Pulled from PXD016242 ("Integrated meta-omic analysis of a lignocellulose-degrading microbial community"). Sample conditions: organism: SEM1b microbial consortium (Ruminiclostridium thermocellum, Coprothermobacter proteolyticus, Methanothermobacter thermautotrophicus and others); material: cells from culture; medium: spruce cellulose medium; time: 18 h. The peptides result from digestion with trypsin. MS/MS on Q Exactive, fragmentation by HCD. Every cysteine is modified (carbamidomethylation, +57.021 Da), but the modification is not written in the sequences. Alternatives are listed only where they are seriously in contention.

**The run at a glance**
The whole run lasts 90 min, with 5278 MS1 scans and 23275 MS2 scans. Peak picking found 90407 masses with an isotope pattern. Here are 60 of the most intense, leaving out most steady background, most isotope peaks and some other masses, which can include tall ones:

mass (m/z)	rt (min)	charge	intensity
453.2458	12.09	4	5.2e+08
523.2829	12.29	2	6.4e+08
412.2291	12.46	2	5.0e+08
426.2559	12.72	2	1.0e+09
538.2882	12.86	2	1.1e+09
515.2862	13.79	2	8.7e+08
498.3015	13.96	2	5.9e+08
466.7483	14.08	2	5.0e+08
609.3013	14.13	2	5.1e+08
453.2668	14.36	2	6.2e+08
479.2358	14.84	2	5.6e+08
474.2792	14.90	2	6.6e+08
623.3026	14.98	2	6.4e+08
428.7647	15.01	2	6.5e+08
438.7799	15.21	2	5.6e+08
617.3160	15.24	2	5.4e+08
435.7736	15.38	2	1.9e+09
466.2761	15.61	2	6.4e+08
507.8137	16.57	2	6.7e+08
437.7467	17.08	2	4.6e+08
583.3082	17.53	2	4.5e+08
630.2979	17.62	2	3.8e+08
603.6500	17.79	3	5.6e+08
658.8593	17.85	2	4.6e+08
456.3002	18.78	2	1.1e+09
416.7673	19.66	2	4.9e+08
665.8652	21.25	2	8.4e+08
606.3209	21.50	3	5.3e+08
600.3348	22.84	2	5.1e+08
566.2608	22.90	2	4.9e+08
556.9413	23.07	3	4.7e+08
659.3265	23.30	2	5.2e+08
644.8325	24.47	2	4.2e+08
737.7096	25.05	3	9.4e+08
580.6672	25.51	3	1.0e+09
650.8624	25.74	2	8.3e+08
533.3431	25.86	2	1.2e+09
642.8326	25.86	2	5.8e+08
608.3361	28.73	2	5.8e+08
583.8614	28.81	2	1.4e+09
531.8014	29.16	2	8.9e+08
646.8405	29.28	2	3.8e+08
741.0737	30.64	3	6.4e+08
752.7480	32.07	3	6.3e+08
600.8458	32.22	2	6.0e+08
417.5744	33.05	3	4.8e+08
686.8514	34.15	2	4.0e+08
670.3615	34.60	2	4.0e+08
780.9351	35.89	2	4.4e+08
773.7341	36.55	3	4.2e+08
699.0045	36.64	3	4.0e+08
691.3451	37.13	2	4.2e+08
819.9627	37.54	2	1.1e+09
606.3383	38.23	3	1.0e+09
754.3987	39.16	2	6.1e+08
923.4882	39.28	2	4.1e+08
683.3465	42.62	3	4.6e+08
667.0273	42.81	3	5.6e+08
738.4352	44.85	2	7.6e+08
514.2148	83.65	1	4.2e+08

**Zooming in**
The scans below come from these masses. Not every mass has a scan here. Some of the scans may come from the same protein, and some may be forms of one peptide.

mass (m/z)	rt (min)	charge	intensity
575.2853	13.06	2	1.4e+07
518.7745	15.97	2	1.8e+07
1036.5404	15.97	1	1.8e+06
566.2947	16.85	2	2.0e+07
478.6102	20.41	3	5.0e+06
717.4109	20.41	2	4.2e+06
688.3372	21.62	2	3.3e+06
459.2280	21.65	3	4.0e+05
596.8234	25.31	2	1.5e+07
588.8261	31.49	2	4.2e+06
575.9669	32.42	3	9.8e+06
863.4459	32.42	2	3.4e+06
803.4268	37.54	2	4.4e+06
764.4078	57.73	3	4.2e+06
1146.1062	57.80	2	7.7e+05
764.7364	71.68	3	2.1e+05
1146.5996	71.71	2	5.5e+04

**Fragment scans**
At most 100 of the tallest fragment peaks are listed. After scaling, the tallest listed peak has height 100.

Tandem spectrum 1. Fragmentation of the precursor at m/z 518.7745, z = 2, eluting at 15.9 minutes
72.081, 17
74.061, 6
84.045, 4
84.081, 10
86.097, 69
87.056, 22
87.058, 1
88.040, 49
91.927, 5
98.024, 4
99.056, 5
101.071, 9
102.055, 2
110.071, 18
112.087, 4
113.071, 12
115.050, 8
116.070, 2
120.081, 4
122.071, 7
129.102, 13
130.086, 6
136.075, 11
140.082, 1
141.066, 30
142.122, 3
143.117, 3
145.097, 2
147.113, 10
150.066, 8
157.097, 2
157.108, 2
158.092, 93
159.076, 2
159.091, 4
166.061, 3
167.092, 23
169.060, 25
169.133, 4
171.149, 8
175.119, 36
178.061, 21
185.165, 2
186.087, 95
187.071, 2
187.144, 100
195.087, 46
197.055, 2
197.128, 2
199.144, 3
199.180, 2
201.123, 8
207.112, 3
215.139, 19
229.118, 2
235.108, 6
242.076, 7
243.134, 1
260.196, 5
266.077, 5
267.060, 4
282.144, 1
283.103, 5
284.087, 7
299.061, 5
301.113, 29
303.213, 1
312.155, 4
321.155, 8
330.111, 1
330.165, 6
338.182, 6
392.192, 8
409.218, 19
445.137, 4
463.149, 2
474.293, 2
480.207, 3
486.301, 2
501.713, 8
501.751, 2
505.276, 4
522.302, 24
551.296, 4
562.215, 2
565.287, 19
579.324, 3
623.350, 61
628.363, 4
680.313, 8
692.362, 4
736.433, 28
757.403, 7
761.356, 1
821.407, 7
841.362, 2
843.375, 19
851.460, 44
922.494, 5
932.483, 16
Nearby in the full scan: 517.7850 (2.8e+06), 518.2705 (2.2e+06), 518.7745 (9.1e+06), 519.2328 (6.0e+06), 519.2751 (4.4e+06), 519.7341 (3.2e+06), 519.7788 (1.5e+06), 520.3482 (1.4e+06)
Fragment annotation:
y1: 175.119
y2: 338.182
y3: 409.218
y4: 522.302
y5: 623.350
y6: 736.433
y7: 851.460
y8: 922.494
b2: 186.087
b3: 301.113
y1-H2O: 157.108
y2-NH3: 321.155
y3-NH3: 392.192
y4-NH3: 505.276
b2-NH3: 169.060
b3-H2O: 283.103
b3-NH3: 284.087
a1: 87.056
a2: 158.092
int(AD-CO): 159.076
int(AD): 187.071
int(IT-CO): 187.144
int(IT-H2O): 197.128
int(DI-CO): 201.123
int(AY-CO): 207.112
int(IT): 215.139
int(DI): 229.118
int(AY): 235.108
int(DIT-H2O): 312.155
int(DIT): 330.165
imm T: 74.061
imm L/I: 86.097
imm D: 88.040
imm R-NH3: 112.087
imm Y: 136.075
Interpretation: NADITIAYR 0.99
Source protein: Glucose-1-phosphate adenylyltransferase, GlgD subunit (Cthe_3167, A3DK83, Acetivibrio thermocellus)

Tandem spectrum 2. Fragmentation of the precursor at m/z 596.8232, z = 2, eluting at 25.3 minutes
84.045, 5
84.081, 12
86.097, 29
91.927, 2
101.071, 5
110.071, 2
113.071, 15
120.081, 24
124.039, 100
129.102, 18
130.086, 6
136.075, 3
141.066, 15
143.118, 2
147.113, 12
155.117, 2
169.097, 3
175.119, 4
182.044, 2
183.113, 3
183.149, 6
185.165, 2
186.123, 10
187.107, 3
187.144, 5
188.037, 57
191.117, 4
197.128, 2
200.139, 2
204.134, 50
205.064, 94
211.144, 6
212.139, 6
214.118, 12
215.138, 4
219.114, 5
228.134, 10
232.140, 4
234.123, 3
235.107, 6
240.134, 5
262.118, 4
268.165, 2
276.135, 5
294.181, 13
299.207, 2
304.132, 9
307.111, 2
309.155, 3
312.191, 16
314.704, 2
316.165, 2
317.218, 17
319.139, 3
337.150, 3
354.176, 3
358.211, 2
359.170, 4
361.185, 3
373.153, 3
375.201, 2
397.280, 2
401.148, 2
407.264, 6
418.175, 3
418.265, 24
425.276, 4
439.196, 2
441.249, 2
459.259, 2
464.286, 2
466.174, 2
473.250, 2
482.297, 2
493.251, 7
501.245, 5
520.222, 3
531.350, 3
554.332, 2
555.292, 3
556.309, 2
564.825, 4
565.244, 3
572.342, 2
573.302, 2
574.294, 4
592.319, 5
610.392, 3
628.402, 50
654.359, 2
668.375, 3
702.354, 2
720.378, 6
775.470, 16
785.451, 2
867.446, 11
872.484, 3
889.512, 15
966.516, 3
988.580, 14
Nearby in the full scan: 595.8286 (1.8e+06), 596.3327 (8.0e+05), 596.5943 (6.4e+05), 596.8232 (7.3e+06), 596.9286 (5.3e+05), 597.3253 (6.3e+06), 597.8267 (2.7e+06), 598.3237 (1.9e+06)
Fragment annotation:
y1: 147.113
y2: 204.134
y3: 317.218
y4: 418.265
y5: 531.350
y6: 628.402
y6(2+): 314.704
y7: 775.470
y8: 889.512
y9: 988.580
b2: 205.064
b3: 304.132
b4: 418.175
b5: 565.244
y1-H2O: 129.102
y1-NH3: 130.086
y2-H2O: 186.123
y2-NH3: 187.107
y3-H2O: 299.207
y6-H2O: 610.392
y8-NH3: 872.484
b2-CH4SO: 141.066
b3-CH4SO: 240.134
b4-CH4SO: 354.176
b4-NH3: 401.148
b5-CH4SO: 501.245
a3: 276.135
precursor-CH4SO(2+): 564.825
int(PI-CO): 183.149
int(IT-CO): 187.144
int(IT-H2O): 197.128
int(PI): 211.144
int(VN): 214.118
int(IT): 215.138
int(NF-CO): 234.123
int(NF): 262.118
int(PIT-H2O): 294.181
int(PIT): 312.191
int(FPI): 358.211
int(NFP): 359.170
int(VNF): 361.185
int(PITI): 425.276
int(FPIT): 459.259
int(PITIG): 482.297
imm K-NH3: 84.081
imm L/I: 86.097
imm F: 120.081
Interpretation: GM[+15.9949]VNFPITIGK 0.99
Source protein: Glucose-1-phosphate adenylyltransferase, GlgD subunit (Cthe_3167, A3DK83, Acetivibrio thermocellus)

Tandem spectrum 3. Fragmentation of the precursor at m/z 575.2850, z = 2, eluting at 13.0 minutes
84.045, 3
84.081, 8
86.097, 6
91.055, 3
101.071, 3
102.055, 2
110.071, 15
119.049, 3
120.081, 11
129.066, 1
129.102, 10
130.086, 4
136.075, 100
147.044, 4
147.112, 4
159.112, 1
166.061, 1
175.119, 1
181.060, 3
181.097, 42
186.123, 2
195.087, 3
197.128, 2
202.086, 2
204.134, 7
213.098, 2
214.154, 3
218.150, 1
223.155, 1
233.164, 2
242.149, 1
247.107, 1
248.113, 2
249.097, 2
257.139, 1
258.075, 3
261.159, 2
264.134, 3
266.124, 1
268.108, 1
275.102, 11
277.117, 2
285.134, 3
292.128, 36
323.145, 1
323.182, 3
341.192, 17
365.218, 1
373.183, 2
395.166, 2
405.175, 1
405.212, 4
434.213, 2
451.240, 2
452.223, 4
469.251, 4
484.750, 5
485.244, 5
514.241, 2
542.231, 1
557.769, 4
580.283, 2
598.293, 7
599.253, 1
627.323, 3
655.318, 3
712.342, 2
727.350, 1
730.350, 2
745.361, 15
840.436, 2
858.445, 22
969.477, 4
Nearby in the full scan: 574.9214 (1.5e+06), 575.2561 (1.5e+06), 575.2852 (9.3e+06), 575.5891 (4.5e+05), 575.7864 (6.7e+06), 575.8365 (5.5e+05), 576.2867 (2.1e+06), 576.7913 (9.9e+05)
Fragment annotation:
y1: 147.112
y2: 204.134
y3: 341.192
y4: 469.251
y5: 598.293
y6: 745.361
y6(2+): 373.183
y7: 858.445
b2: 292.128
b3: 405.212
y1-H2O: 129.102
y1-NH3: 130.086
y2-H2O: 186.123
y3-H2O: 323.182
y4-H2O: 451.240
y4-NH3: 452.223
y5-H2O: 580.283
y6-H2O: 727.350
y7-H2O: 840.436
y8-NH3: 969.477
y8-H2O(2+): 484.750
y8-NH3(2+): 485.244
b2-NH3: 275.102
a2: 264.134
int(HG): 195.087
int(QL-CO): 214.154
int(LF-CO): 233.164
int(QL): 242.149
int(LF): 261.159
int(QH): 266.124
int(FE): 277.117
int(QHG): 323.145
int(EQH): 395.166
int(FEQ): 405.175
int(FEQH): 542.231
imm E-H2O: 84.045
imm K-NH3: 84.081
imm L/I: 86.097
imm Q: 101.071
imm E: 102.055
imm H: 110.071
imm F: 120.081
imm Y: 136.075
Interpretation: YQLFEQHGK 0.99
Source protein: Glucose-1-phosphate adenylyltransferase, GlgD subunit (Cthe_3167, A3DK83, Acetivibrio thermocellus)

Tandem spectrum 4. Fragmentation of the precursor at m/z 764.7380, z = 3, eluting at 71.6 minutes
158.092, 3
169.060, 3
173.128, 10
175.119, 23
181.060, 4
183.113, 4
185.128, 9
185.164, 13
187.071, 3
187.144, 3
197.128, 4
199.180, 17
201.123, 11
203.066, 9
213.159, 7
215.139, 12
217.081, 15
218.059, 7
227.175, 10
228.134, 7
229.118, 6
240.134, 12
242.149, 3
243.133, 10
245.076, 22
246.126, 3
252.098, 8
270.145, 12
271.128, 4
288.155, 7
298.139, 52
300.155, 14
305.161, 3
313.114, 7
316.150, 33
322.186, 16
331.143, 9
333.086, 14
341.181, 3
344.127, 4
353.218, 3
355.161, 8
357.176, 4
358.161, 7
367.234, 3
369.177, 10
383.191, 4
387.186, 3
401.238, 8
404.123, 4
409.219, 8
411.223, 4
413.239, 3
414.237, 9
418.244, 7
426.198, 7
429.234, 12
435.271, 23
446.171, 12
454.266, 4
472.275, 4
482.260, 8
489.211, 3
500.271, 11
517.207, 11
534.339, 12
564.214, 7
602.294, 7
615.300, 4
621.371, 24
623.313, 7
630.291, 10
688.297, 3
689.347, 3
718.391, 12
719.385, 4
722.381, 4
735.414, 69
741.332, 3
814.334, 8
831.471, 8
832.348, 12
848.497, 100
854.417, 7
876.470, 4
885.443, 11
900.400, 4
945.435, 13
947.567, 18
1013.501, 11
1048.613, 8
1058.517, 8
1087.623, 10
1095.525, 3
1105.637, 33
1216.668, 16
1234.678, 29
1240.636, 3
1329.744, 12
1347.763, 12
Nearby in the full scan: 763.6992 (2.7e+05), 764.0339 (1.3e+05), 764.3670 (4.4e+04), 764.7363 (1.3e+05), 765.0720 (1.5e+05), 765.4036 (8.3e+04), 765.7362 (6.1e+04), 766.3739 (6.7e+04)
Fragment annotation:
y1: 175.119
y2: 322.186
y3: 435.271
y4: 534.339
y5: 621.371
y6: 735.414
y7: 848.497
y8: 947.567
y9: 1048.613
y10: 1105.637
y11: 1234.678
y12: 1347.763
b2: 203.066
b3: 316.150
b4: 429.234
b5: 500.271
b6: 615.300
b8: 832.348
b9: 945.435
b10: 1058.517
y1-NH3: 158.092
y2-NH3: 305.161
y3-NH3: 418.244
y6-NH3: 718.391
y7-NH3: 831.471
y10-H2O: 1087.623
y11-H2O: 1216.668
y12-H2O: 1329.744
b3-H2O: 298.139
b4-H2O: 411.223
b5-H2O: 482.260
b8-H2O: 814.334
a3: 288.155
a4: 401.238
a5: 472.275
int(SI-CO): 173.128
int(SI-H2O): 183.113
int(IA): 185.128
int(VI-CO): 185.164
int(AD): 187.071
int(II-CO): 199.180
int(SI): 201.123
int(VI): 213.159
int(IE-CO): 215.139
int(GC): 218.059
int(II): 227.175
int(IN): 228.134
int(IE): 243.133
int(IAD): 300.155
int(GCI): 331.143
int(DGC): 333.086
int(IADG): 357.176
int(EGTV): 387.186
int(ADGC): 404.123
int(IIAD): 413.239
int(VINS): 414.237
int(DGCI): 446.171
Interpretation: N[+0.9840]SIIADGCIIEGTVINSVLFR 0.99
Source protein: Glucose-1-phosphate adenylyltransferase, GlgD subunit (Cthe_3167, A3DK83, Acetivibrio thermocellus)

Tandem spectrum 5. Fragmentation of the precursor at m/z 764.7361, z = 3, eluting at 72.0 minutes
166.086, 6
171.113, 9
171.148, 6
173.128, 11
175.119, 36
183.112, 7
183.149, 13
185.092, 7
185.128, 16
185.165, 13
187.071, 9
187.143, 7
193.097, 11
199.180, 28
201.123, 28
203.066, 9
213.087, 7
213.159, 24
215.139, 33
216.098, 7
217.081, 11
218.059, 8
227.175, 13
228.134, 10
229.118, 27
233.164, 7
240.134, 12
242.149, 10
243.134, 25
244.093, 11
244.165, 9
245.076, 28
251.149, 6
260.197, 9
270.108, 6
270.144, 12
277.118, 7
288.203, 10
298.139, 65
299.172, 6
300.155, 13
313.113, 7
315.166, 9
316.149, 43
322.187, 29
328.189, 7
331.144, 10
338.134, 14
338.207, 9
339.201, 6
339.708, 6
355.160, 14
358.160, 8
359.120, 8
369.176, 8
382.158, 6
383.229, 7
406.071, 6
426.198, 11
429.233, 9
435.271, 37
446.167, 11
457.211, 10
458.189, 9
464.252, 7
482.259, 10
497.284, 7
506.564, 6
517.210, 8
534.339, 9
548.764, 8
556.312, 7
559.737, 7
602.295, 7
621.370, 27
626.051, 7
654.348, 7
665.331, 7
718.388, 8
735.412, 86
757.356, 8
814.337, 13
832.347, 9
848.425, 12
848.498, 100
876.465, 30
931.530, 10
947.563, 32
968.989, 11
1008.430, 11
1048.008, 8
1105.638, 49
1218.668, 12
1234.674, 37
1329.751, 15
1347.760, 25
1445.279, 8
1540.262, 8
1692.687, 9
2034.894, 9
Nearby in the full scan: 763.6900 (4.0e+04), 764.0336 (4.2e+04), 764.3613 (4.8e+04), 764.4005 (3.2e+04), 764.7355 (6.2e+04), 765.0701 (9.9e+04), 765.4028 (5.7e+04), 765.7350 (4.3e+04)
The same precursor as scan 4 and at about the same time. Recurring here: that scan's y4, y5, y6, y7, y8, y10, y11 and y12.
Fragment annotation:
y1: 175.119
y2: 322.187
y3: 435.271
y4: 534.339
y5: 621.370
y6: 735.412
y7: 848.498
y8: 947.563
y10: 1105.638
y11: 1234.674
y12: 1347.760
b2: 203.066
b3: 316.149
b4: 429.233
b8: 832.347
y6-NH3: 718.388
y12-H2O: 1329.751
b3-H2O: 298.139
b5-H2O: 482.259
b8-H2O: 814.337
int(SI-CO): 173.128
int(SI-H2O): 183.112
int(IA): 185.128
int(VI-CO): 185.165
int(AD): 187.071
int(II-CO): 199.180
int(SI): 201.123
int(VI): 213.159
int(IE-CO): 215.139
int(GC): 218.059
int(II): 227.175
int(IN): 228.134
int(IE): 243.134
int(ADG): 244.093
int(IAD): 300.155
int(INS): 315.166
int(GCI): 331.144
int(DGCI): 446.167
Interpretation: N[+0.9840]SIIADGCIIEGTVINSVLFR 0.98
Source protein: Glucose-1-phosphate adenylyltransferase, GlgD subunit (Cthe_3167, A3DK83, Acetivibrio thermocellus)

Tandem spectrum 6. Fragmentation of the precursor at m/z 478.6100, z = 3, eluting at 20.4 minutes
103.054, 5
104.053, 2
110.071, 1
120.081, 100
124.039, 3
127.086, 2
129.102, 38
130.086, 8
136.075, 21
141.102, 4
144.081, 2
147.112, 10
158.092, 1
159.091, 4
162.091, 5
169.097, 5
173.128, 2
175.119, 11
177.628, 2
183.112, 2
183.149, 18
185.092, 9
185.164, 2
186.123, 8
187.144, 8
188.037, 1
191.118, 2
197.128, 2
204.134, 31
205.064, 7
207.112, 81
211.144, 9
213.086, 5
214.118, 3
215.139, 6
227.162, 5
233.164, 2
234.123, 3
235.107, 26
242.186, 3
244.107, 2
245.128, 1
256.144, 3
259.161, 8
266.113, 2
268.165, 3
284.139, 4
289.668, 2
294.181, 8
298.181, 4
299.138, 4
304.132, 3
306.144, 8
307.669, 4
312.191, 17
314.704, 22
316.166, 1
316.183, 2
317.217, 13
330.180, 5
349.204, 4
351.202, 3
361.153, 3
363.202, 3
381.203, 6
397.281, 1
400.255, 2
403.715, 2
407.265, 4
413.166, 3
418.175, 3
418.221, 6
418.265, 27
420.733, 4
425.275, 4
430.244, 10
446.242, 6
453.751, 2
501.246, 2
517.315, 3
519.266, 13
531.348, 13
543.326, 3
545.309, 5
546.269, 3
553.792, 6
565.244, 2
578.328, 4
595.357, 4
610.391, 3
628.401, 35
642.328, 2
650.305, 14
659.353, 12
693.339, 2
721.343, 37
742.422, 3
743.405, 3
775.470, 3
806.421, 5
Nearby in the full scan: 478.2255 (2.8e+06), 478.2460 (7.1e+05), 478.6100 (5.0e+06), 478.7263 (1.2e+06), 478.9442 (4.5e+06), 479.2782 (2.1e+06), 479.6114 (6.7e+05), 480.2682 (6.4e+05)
Compared with scan 2, the neutral mass is about 241.18 Da heavier. Recurring here: that scan's y1, y2, y3, y4, y5, y6, y6(2+) and y7. Moved by the same mass: scan 2's b2 to 446.242 (b4 here), b3 to 545.309 (b5 here), b4 to 659.353 (b6 here), b5 to 806.421 (b7 here).
Fragment annotation:
y1: 147.112
y2: 204.134
y3: 317.217
y4: 418.265
y5: 531.348
y6: 628.401
y6(2+): 314.704
y7: 775.470
b2: 242.186
b4: 446.242
b5: 545.309
b6: 659.353
b6(2+): 330.180
b7: 806.421
b7(2+): 403.715
y1-H2O: 129.102
y1-NH3: 130.086
y2-H2O: 186.123
y4-H2O: 400.255
y6-H2O: 610.391
b3-H2O(2+): 141.102
b6-CH4SO: 595.357
b6-NH3: 642.328
b7-CH4SO: 742.422
a5: 517.315
int(PIT-H2O): 294.181
int(GM[+15.9949]V): 304.132
int(PIT): 312.191
int(M[+15.9949]VN): 361.153
int(GM[+15.9949]VN): 418.175
int(PITI): 425.275
imm M: 104.053
imm F: 120.081
Interpretation: LKGM[+15.9949]VNFPITIGK 0.99
Source protein: Glucose-1-phosphate adenylyltransferase, GlgD subunit (Cthe_3167, A3DK83, Acetivibrio thermocellus)

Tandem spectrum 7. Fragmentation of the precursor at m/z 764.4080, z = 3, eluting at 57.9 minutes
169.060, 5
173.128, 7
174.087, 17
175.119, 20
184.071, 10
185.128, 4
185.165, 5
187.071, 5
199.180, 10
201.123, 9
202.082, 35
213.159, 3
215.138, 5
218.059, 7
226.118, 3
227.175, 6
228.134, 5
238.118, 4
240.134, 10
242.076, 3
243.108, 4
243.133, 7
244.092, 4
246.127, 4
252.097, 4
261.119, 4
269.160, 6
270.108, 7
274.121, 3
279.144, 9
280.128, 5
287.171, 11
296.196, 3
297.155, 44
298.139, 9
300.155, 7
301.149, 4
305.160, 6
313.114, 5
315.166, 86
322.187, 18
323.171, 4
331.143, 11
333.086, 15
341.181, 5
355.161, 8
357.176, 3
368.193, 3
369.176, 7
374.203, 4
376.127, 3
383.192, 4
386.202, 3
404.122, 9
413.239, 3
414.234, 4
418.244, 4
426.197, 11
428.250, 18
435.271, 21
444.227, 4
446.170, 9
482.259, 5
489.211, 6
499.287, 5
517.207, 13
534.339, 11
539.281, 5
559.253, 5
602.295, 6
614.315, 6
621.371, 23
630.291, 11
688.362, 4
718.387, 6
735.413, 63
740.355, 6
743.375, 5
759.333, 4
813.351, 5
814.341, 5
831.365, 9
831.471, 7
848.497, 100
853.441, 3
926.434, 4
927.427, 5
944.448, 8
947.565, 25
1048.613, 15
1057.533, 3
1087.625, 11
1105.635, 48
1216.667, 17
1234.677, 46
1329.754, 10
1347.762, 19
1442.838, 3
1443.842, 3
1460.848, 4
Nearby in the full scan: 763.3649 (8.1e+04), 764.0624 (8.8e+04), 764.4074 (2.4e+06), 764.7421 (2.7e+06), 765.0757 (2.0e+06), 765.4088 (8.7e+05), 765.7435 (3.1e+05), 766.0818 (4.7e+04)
Compared with scan 5, the neutral mass is about 0.98 Da lighter. The peaks in common include that scan's y4, y5, y6, y7, y8, y10, y11 and y12. Moved by the same mass: that scan's b2 to 202.082, b3 to 315.166, b4 to 428.250, b8 to 831.365.
Fragment annotation:
y1: 175.119
y2: 322.187
y3: 435.271
y4: 534.339
y5: 621.371
y6: 735.413
y7: 848.497
y8: 947.565
y9: 1048.613
y10: 1105.635
y11: 1234.677
y12: 1347.762
y13: 1460.848
b2: 202.082
b3: 315.166
b4: 428.250
b5: 499.287
b6: 614.315
b8: 831.365
b9: 944.448
b10: 1057.533
y2-NH3: 305.160
y3-NH3: 418.244
y6-NH3: 718.387
y7-NH3: 831.471
y10-H2O: 1087.625
y11-H2O: 1216.667
y12-H2O: 1329.754
y13-H2O: 1442.838
b2-H2O: 184.071
b3-H2O: 297.155
b3-NH3: 298.139
b5-NH3: 482.259
b8-H2O: 813.351
b8-NH3: 814.341
b9-H2O: 926.434
b9-NH3: 927.427
a2: 174.087
a3: 287.171
int(SI-CO): 173.128
int(IA): 185.128
int(VI-CO): 185.165
int(AD): 187.071
int(II-CO): 199.180
int(SI): 201.123
int(VI): 213.159
int(IE-CO): 215.138
int(GC): 218.059
int(II): 227.175
int(IN): 228.134
int(IE): 243.133
int(ADG): 244.092
int(CI-CO): 246.127
int(CI): 274.121
int(IAD): 300.155
int(NSV): 301.149
int(GCI): 331.143
int(DGC): 333.086
int(IADG): 357.176
int(ADGC): 404.122
int(IIAD): 413.239
int(VINS): 414.234
int(GCII): 444.227
int(DGCI): 446.170
y13-H2O 13C: 1443.842
Interpretation: NSIIADGCIIEGTVINSVLFR 0.99
Source protein: Glucose-1-phosphate adenylyltransferase, GlgD subunit (Cthe_3167, A3DK83, Acetivibrio thermocellus)

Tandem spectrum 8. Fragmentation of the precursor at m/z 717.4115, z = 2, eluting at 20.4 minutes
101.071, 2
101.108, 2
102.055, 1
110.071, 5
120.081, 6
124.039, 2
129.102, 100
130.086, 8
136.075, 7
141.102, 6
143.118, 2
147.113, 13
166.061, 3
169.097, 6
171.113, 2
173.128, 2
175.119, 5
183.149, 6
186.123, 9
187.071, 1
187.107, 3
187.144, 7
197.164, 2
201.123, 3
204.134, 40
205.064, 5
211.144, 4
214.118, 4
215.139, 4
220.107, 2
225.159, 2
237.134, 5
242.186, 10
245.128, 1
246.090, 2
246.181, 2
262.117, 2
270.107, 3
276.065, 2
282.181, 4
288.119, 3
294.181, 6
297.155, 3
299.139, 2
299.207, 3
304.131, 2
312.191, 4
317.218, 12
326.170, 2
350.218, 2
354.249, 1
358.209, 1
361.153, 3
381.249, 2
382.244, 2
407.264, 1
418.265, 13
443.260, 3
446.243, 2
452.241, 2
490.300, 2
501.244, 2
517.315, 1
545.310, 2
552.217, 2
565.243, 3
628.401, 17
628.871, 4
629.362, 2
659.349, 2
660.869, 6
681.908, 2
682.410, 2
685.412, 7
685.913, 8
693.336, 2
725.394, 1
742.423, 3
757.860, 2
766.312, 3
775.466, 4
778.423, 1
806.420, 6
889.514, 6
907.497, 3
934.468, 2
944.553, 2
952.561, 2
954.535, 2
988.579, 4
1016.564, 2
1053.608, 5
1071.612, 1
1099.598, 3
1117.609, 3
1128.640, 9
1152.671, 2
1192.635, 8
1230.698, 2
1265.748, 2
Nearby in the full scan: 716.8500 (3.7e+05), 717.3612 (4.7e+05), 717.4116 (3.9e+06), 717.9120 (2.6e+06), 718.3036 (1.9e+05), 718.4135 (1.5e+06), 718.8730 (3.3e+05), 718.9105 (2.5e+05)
The same neutral mass as scan 6, at another charge and at about the same time. Shared peaks include scan 6's b6, b7, y1, y2, y3, y4, y6 and y7.
Fragment annotation:
y1: 147.113
y2: 204.134
y3: 317.218
y4: 418.265
y6: 628.401
y7: 775.466
y8: 889.514
y9: 988.579
y11: 1192.635
y12(2+): 660.869
b2: 242.186
b3: 299.207
b4: 446.243
b5: 545.310
b6: 659.349
b7: 806.420
b8(2+): 452.241
b9: 1016.564
b10: 1117.609
b11: 1230.698
y1-H2O: 129.102
y1-NH3: 130.086
y2-H2O: 186.123
y2-NH3: 187.107
y10-CH4SO: 1071.612
y11-CH4SO: 1128.640
y12-CH4SO(2+): 628.871
b2-NH3: 225.159
b3-NH3: 282.181
b4-CH4SO: 382.244
b7-CH4SO: 742.423
b9-CH4SO: 952.561
b10-CH4SO: 1053.608
b10-H2O: 1099.598
a5: 517.315
a7: 778.423
precursor-CH4SO(2+): 685.412
int(PIT-H2O): 294.181
int(GM[+15.9949]V): 304.131
int(PIT): 312.191
int(FPI): 358.209
int(M[+15.9949]VN): 361.153
imm K: 101.108
imm F: 120.081
precursor-CH4SO(2+) 13C: 685.913
Interpretation: LKGM[+15.9949]VNFPITIGK 0.99
Source protein: Glucose-1-phosphate adenylyltransferase, GlgD subunit (Cthe_3167, A3DK83, Acetivibrio thermocellus)

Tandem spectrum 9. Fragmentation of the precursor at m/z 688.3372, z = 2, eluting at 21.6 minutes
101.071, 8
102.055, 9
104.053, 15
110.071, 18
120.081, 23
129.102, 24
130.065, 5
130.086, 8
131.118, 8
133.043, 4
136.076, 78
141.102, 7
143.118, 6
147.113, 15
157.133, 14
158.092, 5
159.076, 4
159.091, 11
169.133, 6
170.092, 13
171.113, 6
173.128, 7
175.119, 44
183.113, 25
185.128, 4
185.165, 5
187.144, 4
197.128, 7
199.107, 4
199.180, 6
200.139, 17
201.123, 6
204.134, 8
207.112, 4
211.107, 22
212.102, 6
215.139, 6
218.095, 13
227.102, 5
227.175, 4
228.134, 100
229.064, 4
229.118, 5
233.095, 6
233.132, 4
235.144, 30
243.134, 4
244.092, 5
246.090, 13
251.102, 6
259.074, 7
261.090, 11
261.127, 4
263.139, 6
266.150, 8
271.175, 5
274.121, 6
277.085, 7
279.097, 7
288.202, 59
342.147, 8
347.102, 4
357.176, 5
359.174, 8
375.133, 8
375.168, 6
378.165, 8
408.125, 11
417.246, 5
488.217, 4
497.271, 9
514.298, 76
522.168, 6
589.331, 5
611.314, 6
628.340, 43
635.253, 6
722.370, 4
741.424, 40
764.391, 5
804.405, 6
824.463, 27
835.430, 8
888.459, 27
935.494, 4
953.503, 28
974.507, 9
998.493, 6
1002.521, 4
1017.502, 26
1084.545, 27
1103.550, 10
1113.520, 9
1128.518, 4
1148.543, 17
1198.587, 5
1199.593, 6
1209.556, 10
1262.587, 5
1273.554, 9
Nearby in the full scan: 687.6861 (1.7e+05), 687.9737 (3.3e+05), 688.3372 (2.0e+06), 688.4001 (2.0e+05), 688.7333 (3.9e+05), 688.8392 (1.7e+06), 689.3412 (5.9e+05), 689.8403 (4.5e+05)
Fragment annotation:
y1: 175.119
y2: 288.202
y3: 417.246
y4: 514.298
y5: 628.340
y6: 741.424
y7: 888.459
y8: 1017.502
y9: 1148.543
y10: 1262.587
b2: 228.134
b3: 359.174
b4: 488.217
b5: 635.253
y1-NH3: 158.092
y2-NH3: 271.175
y4-NH3: 497.271
y5-NH3: 611.314
y7-CH4SO: 824.463
y8-CH4SO: 953.503
y9-CH4SO: 1084.545
y10-CH4SO: 1198.587
b2-NH3: 211.107
b3-NH3: 342.147
a2: 200.139
int(PE-CO): 199.107
int(NP): 212.102
int(EI-CO): 215.139
int(NM-CO): 218.095
int(PE): 227.102
int(ME-CO): 233.095
int(M[+15.9949]L-CO): 233.132
int(EI): 243.134
int(NM): 246.090
int(EM[+15.9949]-H2O): 259.074
int(ME): 261.090
int(M[+15.9949]L): 261.127
int(EM[+15.9949]): 277.085
int(NME): 375.133
int(M[+15.9949]LN): 375.168
int(MEM[+15.9949]): 408.125
int(NMEM[+15.9949]): 522.168
imm E: 102.055
imm M: 104.053
y10-CH4SO 13C: 1199.593
Interpretation: INMEM[+15.9949]LNPEIR 0.99
Source protein: Glucose-1-phosphate adenylyltransferase, GlgD subunit (Cthe_3167, A3DK83, Acetivibrio thermocellus)

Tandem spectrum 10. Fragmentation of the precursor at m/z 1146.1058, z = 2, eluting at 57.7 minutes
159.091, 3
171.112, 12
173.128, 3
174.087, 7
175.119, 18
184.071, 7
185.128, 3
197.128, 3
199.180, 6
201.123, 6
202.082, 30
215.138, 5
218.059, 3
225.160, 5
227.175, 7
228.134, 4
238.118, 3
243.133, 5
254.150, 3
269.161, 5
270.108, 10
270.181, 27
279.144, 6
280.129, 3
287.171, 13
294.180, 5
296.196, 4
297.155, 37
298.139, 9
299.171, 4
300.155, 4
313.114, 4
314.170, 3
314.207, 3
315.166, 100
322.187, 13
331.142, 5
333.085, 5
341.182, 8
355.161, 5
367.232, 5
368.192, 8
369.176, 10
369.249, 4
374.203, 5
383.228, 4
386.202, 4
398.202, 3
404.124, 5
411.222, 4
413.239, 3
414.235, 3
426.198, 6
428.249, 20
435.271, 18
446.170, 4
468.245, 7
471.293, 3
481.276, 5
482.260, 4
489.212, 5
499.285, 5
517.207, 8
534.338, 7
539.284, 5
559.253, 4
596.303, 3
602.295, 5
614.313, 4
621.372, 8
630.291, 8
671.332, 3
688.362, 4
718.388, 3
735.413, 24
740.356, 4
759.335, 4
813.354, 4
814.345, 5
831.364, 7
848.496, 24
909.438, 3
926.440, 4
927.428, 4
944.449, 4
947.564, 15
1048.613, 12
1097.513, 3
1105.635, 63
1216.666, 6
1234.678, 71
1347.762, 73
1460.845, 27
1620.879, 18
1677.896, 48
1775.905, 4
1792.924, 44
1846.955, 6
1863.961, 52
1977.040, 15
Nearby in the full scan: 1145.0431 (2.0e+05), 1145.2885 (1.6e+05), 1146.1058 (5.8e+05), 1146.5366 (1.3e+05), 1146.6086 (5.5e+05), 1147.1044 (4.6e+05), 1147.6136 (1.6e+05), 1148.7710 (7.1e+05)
Same neutral mass as scan 7, in a different charge state and at about the same time. Recurring here: scan 7's y6, y7, y8, y9, y10, y11, y12 and y13.
Fragment annotation:
y1: 175.119
y2: 322.187
y3: 435.271
y4: 534.338
y5: 621.372
y6: 735.413
y7: 848.496
y8: 947.564
y9: 1048.613
y10: 1105.635
y11: 1234.678
y12: 1347.762
y13: 1460.845
y14: 1620.879
y15: 1677.896
y16: 1792.924
y17: 1863.961
y18: 1977.040
b2: 202.082
b3: 315.166
b4: 428.249
b5: 499.285
b6: 614.313
b7: 671.332
b8: 831.364
b9: 944.449
y6-NH3: 718.388
y11-H2O: 1216.666
y16-NH3: 1775.905
b2-H2O: 184.071
b3-H2O: 297.155
b3-NH3: 298.139
b4-NH3: 411.222
b5-H2O: 481.276
b5-NH3: 482.260
b6-H2O: 596.303
b8-H2O: 813.354
b8-NH3: 814.345
b9-H2O: 926.440
b9-NH3: 927.428
a2: 174.087
a3: 287.171
a5: 471.293
int(SI-CO): 173.128
int(IA): 185.128
int(II-CO): 199.180
int(SI): 201.123
int(IE-CO): 215.138
int(GC): 218.059
int(II): 227.175
int(IN): 228.134
int(IE): 243.133
int(SII-H2O): 296.196
int(IAD): 300.155
int(SII): 314.207
int(GCI): 331.142
int(DGC): 333.085
int(ADGC): 404.124
int(IIAD): 413.239
int(VINS): 414.235
int(DGCI): 446.170
Interpretation: NSIIADGCIIEGTVINSVLFR 0.99
Source protein: Glucose-1-phosphate adenylyltransferase, GlgD subunit (Cthe_3167, A3DK83, Acetivibrio thermocellus)

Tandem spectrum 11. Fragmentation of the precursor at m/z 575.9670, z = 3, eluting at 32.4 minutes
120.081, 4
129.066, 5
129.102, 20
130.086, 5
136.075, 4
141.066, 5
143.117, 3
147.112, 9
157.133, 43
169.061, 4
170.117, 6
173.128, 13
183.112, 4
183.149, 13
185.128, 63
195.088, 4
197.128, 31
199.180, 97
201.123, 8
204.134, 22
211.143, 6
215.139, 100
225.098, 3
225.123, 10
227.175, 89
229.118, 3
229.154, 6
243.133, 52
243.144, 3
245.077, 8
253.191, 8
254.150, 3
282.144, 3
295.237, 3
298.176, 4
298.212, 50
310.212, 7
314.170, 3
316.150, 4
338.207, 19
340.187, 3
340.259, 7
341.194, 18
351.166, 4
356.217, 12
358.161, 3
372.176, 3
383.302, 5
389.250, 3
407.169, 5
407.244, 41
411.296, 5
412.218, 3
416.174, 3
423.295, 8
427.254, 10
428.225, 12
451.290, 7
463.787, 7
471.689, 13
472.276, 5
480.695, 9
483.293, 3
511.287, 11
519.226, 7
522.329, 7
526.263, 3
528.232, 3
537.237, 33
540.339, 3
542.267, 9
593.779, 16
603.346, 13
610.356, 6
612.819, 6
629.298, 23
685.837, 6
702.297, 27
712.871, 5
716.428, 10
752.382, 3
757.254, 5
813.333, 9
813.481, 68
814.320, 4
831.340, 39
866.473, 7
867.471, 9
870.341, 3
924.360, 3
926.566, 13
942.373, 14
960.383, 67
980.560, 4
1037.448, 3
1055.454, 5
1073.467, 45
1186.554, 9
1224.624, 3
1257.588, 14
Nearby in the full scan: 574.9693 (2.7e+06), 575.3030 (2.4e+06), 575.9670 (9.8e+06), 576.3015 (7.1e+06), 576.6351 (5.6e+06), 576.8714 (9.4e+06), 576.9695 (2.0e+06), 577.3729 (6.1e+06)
Fragment annotation:
y1: 147.112
y2: 204.134
y3: 341.194
y4: 428.225
y5: 542.267
y6: 702.297
y7: 831.340
y7(2+): 416.174
y8: 960.383
y8(2+): 480.695
y9: 1073.467
y9(2+): 537.237
y10: 1186.554
y10(2+): 593.779
y11: 1257.588
y11(2+): 629.298
y12(2+): 685.837
b2: 243.133
b3: 356.217
b5: 540.339
y1-H2O: 129.102
y1-NH3: 130.086
y7-H2O: 813.333
y7-NH3: 814.320
y7-H2O(2+): 407.169
y8-H2O: 942.373
y8-H2O(2+): 471.689
y9-H2O: 1055.454
y9-H2O(2+): 528.232
b2-H2O: 225.123
b3-H2O: 338.207
b4-H2O: 451.290
b5-H2O: 522.329
a2: 215.139
int(IA-CO): 157.133
int(IA): 185.128
int(HG): 195.088
int(SH): 225.098
int(LIA): 298.212
int(LEE): 372.176
int(LLIA): 411.296
int(ALLE): 427.254
Interpretation: ELLIALLEECNSHGK 0.99
Source protein: Glucose-1-phosphate adenylyltransferase, GlgD subunit (Cthe_3167, A3DK83, Acetivibrio thermocellus)
Apparently also in the isolation window: LLLPISNVVGK/2 at m/z 576.87, with b2 227.175, b3 340.259, y6 603.346, y7 716.428, y8 813.481, y9 926.566

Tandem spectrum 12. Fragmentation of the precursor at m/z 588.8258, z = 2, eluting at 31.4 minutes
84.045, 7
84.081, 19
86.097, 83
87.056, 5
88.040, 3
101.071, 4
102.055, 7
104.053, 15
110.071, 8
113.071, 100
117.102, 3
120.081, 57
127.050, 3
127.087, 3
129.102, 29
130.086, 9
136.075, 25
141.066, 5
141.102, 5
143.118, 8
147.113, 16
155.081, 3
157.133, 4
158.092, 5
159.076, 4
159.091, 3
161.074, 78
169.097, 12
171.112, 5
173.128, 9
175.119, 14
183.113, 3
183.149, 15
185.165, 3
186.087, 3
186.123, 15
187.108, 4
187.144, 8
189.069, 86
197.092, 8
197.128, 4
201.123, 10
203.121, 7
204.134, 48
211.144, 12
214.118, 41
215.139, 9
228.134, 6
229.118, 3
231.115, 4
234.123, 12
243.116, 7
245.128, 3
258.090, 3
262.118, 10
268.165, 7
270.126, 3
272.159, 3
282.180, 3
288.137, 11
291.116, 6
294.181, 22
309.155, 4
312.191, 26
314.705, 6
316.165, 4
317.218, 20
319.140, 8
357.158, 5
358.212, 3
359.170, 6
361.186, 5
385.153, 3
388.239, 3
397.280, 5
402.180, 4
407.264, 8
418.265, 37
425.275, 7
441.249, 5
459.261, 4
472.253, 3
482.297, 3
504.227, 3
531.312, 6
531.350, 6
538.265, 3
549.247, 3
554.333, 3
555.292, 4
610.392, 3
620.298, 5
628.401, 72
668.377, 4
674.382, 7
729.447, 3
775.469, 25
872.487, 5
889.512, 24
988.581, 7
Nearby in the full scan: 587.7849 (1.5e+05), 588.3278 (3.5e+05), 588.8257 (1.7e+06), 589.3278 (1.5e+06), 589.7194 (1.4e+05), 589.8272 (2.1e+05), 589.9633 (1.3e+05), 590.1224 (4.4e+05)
Against scan 2, this peptide measures about 15.99 Da lighter. Recurring here: scan 2's y3, y4, y5, y6, y6(2+), y7, y8 and y9. Moved by the same mass: that scan's b2 to 189.069, b3 to 288.137, b4 to 402.180, b5 to 549.247.
Fragment annotation:
y1: 147.113
y2: 204.134
y3: 317.218
y4: 418.265
y5: 531.350
y6: 628.401
y6(2+): 314.705
y7: 775.469
y7(2+): 388.239
y8: 889.512
y9: 988.581
b2: 189.069
b3: 288.137
b4: 402.180
b5: 549.247
y1-H2O: 129.102
y1-NH3: 130.086
y2-H2O: 186.123
y2-NH3: 187.108
y6-H2O: 610.392
y8-NH3: 872.487
b3-H2O: 270.126
b4-NH3: 385.153
a2: 161.074
int(IG-CO): 143.118
int(IG): 171.112
int(PI-CO): 183.149
int(IT-CO): 187.144
int(IT-H2O): 197.128
int(MV-CO): 203.121
int(PI): 211.144
int(VN): 214.118
int(IT): 215.139
int(MV): 231.115
int(NF-CO): 234.123
int(FP): 245.128
int(NF): 262.118
int(TIG): 272.159
int(PIT-H2O): 294.181
int(PIT): 312.191
int(FPI): 358.212
int(NFP): 359.170
int(VNF): 361.186
int(PITI): 425.275
int(FPIT): 459.261
int(NFPI): 472.253
int(PITIG): 482.297
imm K-NH3: 84.081
imm L/I: 86.097
imm N: 87.056
imm M: 104.053
imm F: 120.081
Interpretation: GMVNFPITIGK 0.99
Source protein: Glucose-1-phosphate adenylyltransferase, GlgD subunit (Cthe_3167, A3DK83, Acetivibrio thermocellus)

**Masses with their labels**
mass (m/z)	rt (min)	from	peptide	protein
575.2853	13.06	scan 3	YQLFEQHGK	Glucose-1-phosphate adenylyltransferase, GlgD subunit (A3DK83)
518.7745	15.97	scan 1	NADITIAYR	Glucose-1-phosphate adenylyltransferase, GlgD subunit (A3DK83)
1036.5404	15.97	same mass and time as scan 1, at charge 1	NADITIAYR	Glucose-1-phosphate adenylyltransferase, GlgD subunit (A3DK83)
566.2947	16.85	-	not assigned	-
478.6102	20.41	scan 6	LKGM[+15.9949]VNFPITIGK	Glucose-1-phosphate adenylyltransferase, GlgD subunit (A3DK83)
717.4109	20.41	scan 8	LKGM[+15.9949]VNFPITIGK	Glucose-1-phosphate adenylyltransferase, GlgD subunit (A3DK83)
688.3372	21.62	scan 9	INMEM[+15.9949]LNPEIR	Glucose-1-phosphate adenylyltransferase, GlgD subunit (A3DK83)
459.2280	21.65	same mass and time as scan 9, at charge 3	INMEM[+15.9949]LNPEIR	Glucose-1-phosphate adenylyltransferase, GlgD subunit (A3DK83)
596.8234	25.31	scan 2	GM[+15.9949]VNFPITIGK	Glucose-1-phosphate adenylyltransferase, GlgD subunit (A3DK83)
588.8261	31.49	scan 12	GMVNFPITIGK	Glucose-1-phosphate adenylyltransferase, GlgD subunit (A3DK83)
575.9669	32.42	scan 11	ELLIALLEECNSHGK	Glucose-1-phosphate adenylyltransferase, GlgD subunit (A3DK83)
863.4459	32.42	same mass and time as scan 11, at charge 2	ELLIALLEECNSHGK	Glucose-1-phosphate adenylyltransferase, GlgD subunit (A3DK83)
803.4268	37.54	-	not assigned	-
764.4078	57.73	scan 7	NSIIADGCIIEGTVINSVLFR	Glucose-1-phosphate adenylyltransferase, GlgD subunit (A3DK83)
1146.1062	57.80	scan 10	NSIIADGCIIEGTVINSVLFR	Glucose-1-phosphate adenylyltransferase, GlgD subunit (A3DK83)
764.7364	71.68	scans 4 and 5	N[+0.9840]SIIADGCIIEGTVINSVLFR	Glucose-1-phosphate adenylyltransferase, GlgD subunit (A3DK83)
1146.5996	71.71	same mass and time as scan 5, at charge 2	N[+0.9840]SIIADGCIIEGTVINSVLFR	Glucose-1-phosphate adenylyltransferase, GlgD subunit (A3DK83)

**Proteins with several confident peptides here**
- Scans 1, 2, 3, 4, 5, 6, 7, 8, 9, 10, 11 and 12: 7 peptides of Glucose-1-phosphate adenylyltransferase, GlgD subunit (Cthe_3167, A3DK83, Acetivibrio thermocellus). These scans cover residues 144-152, 201-215, 253-272, 293-313 and 357-369 of its 373 residues.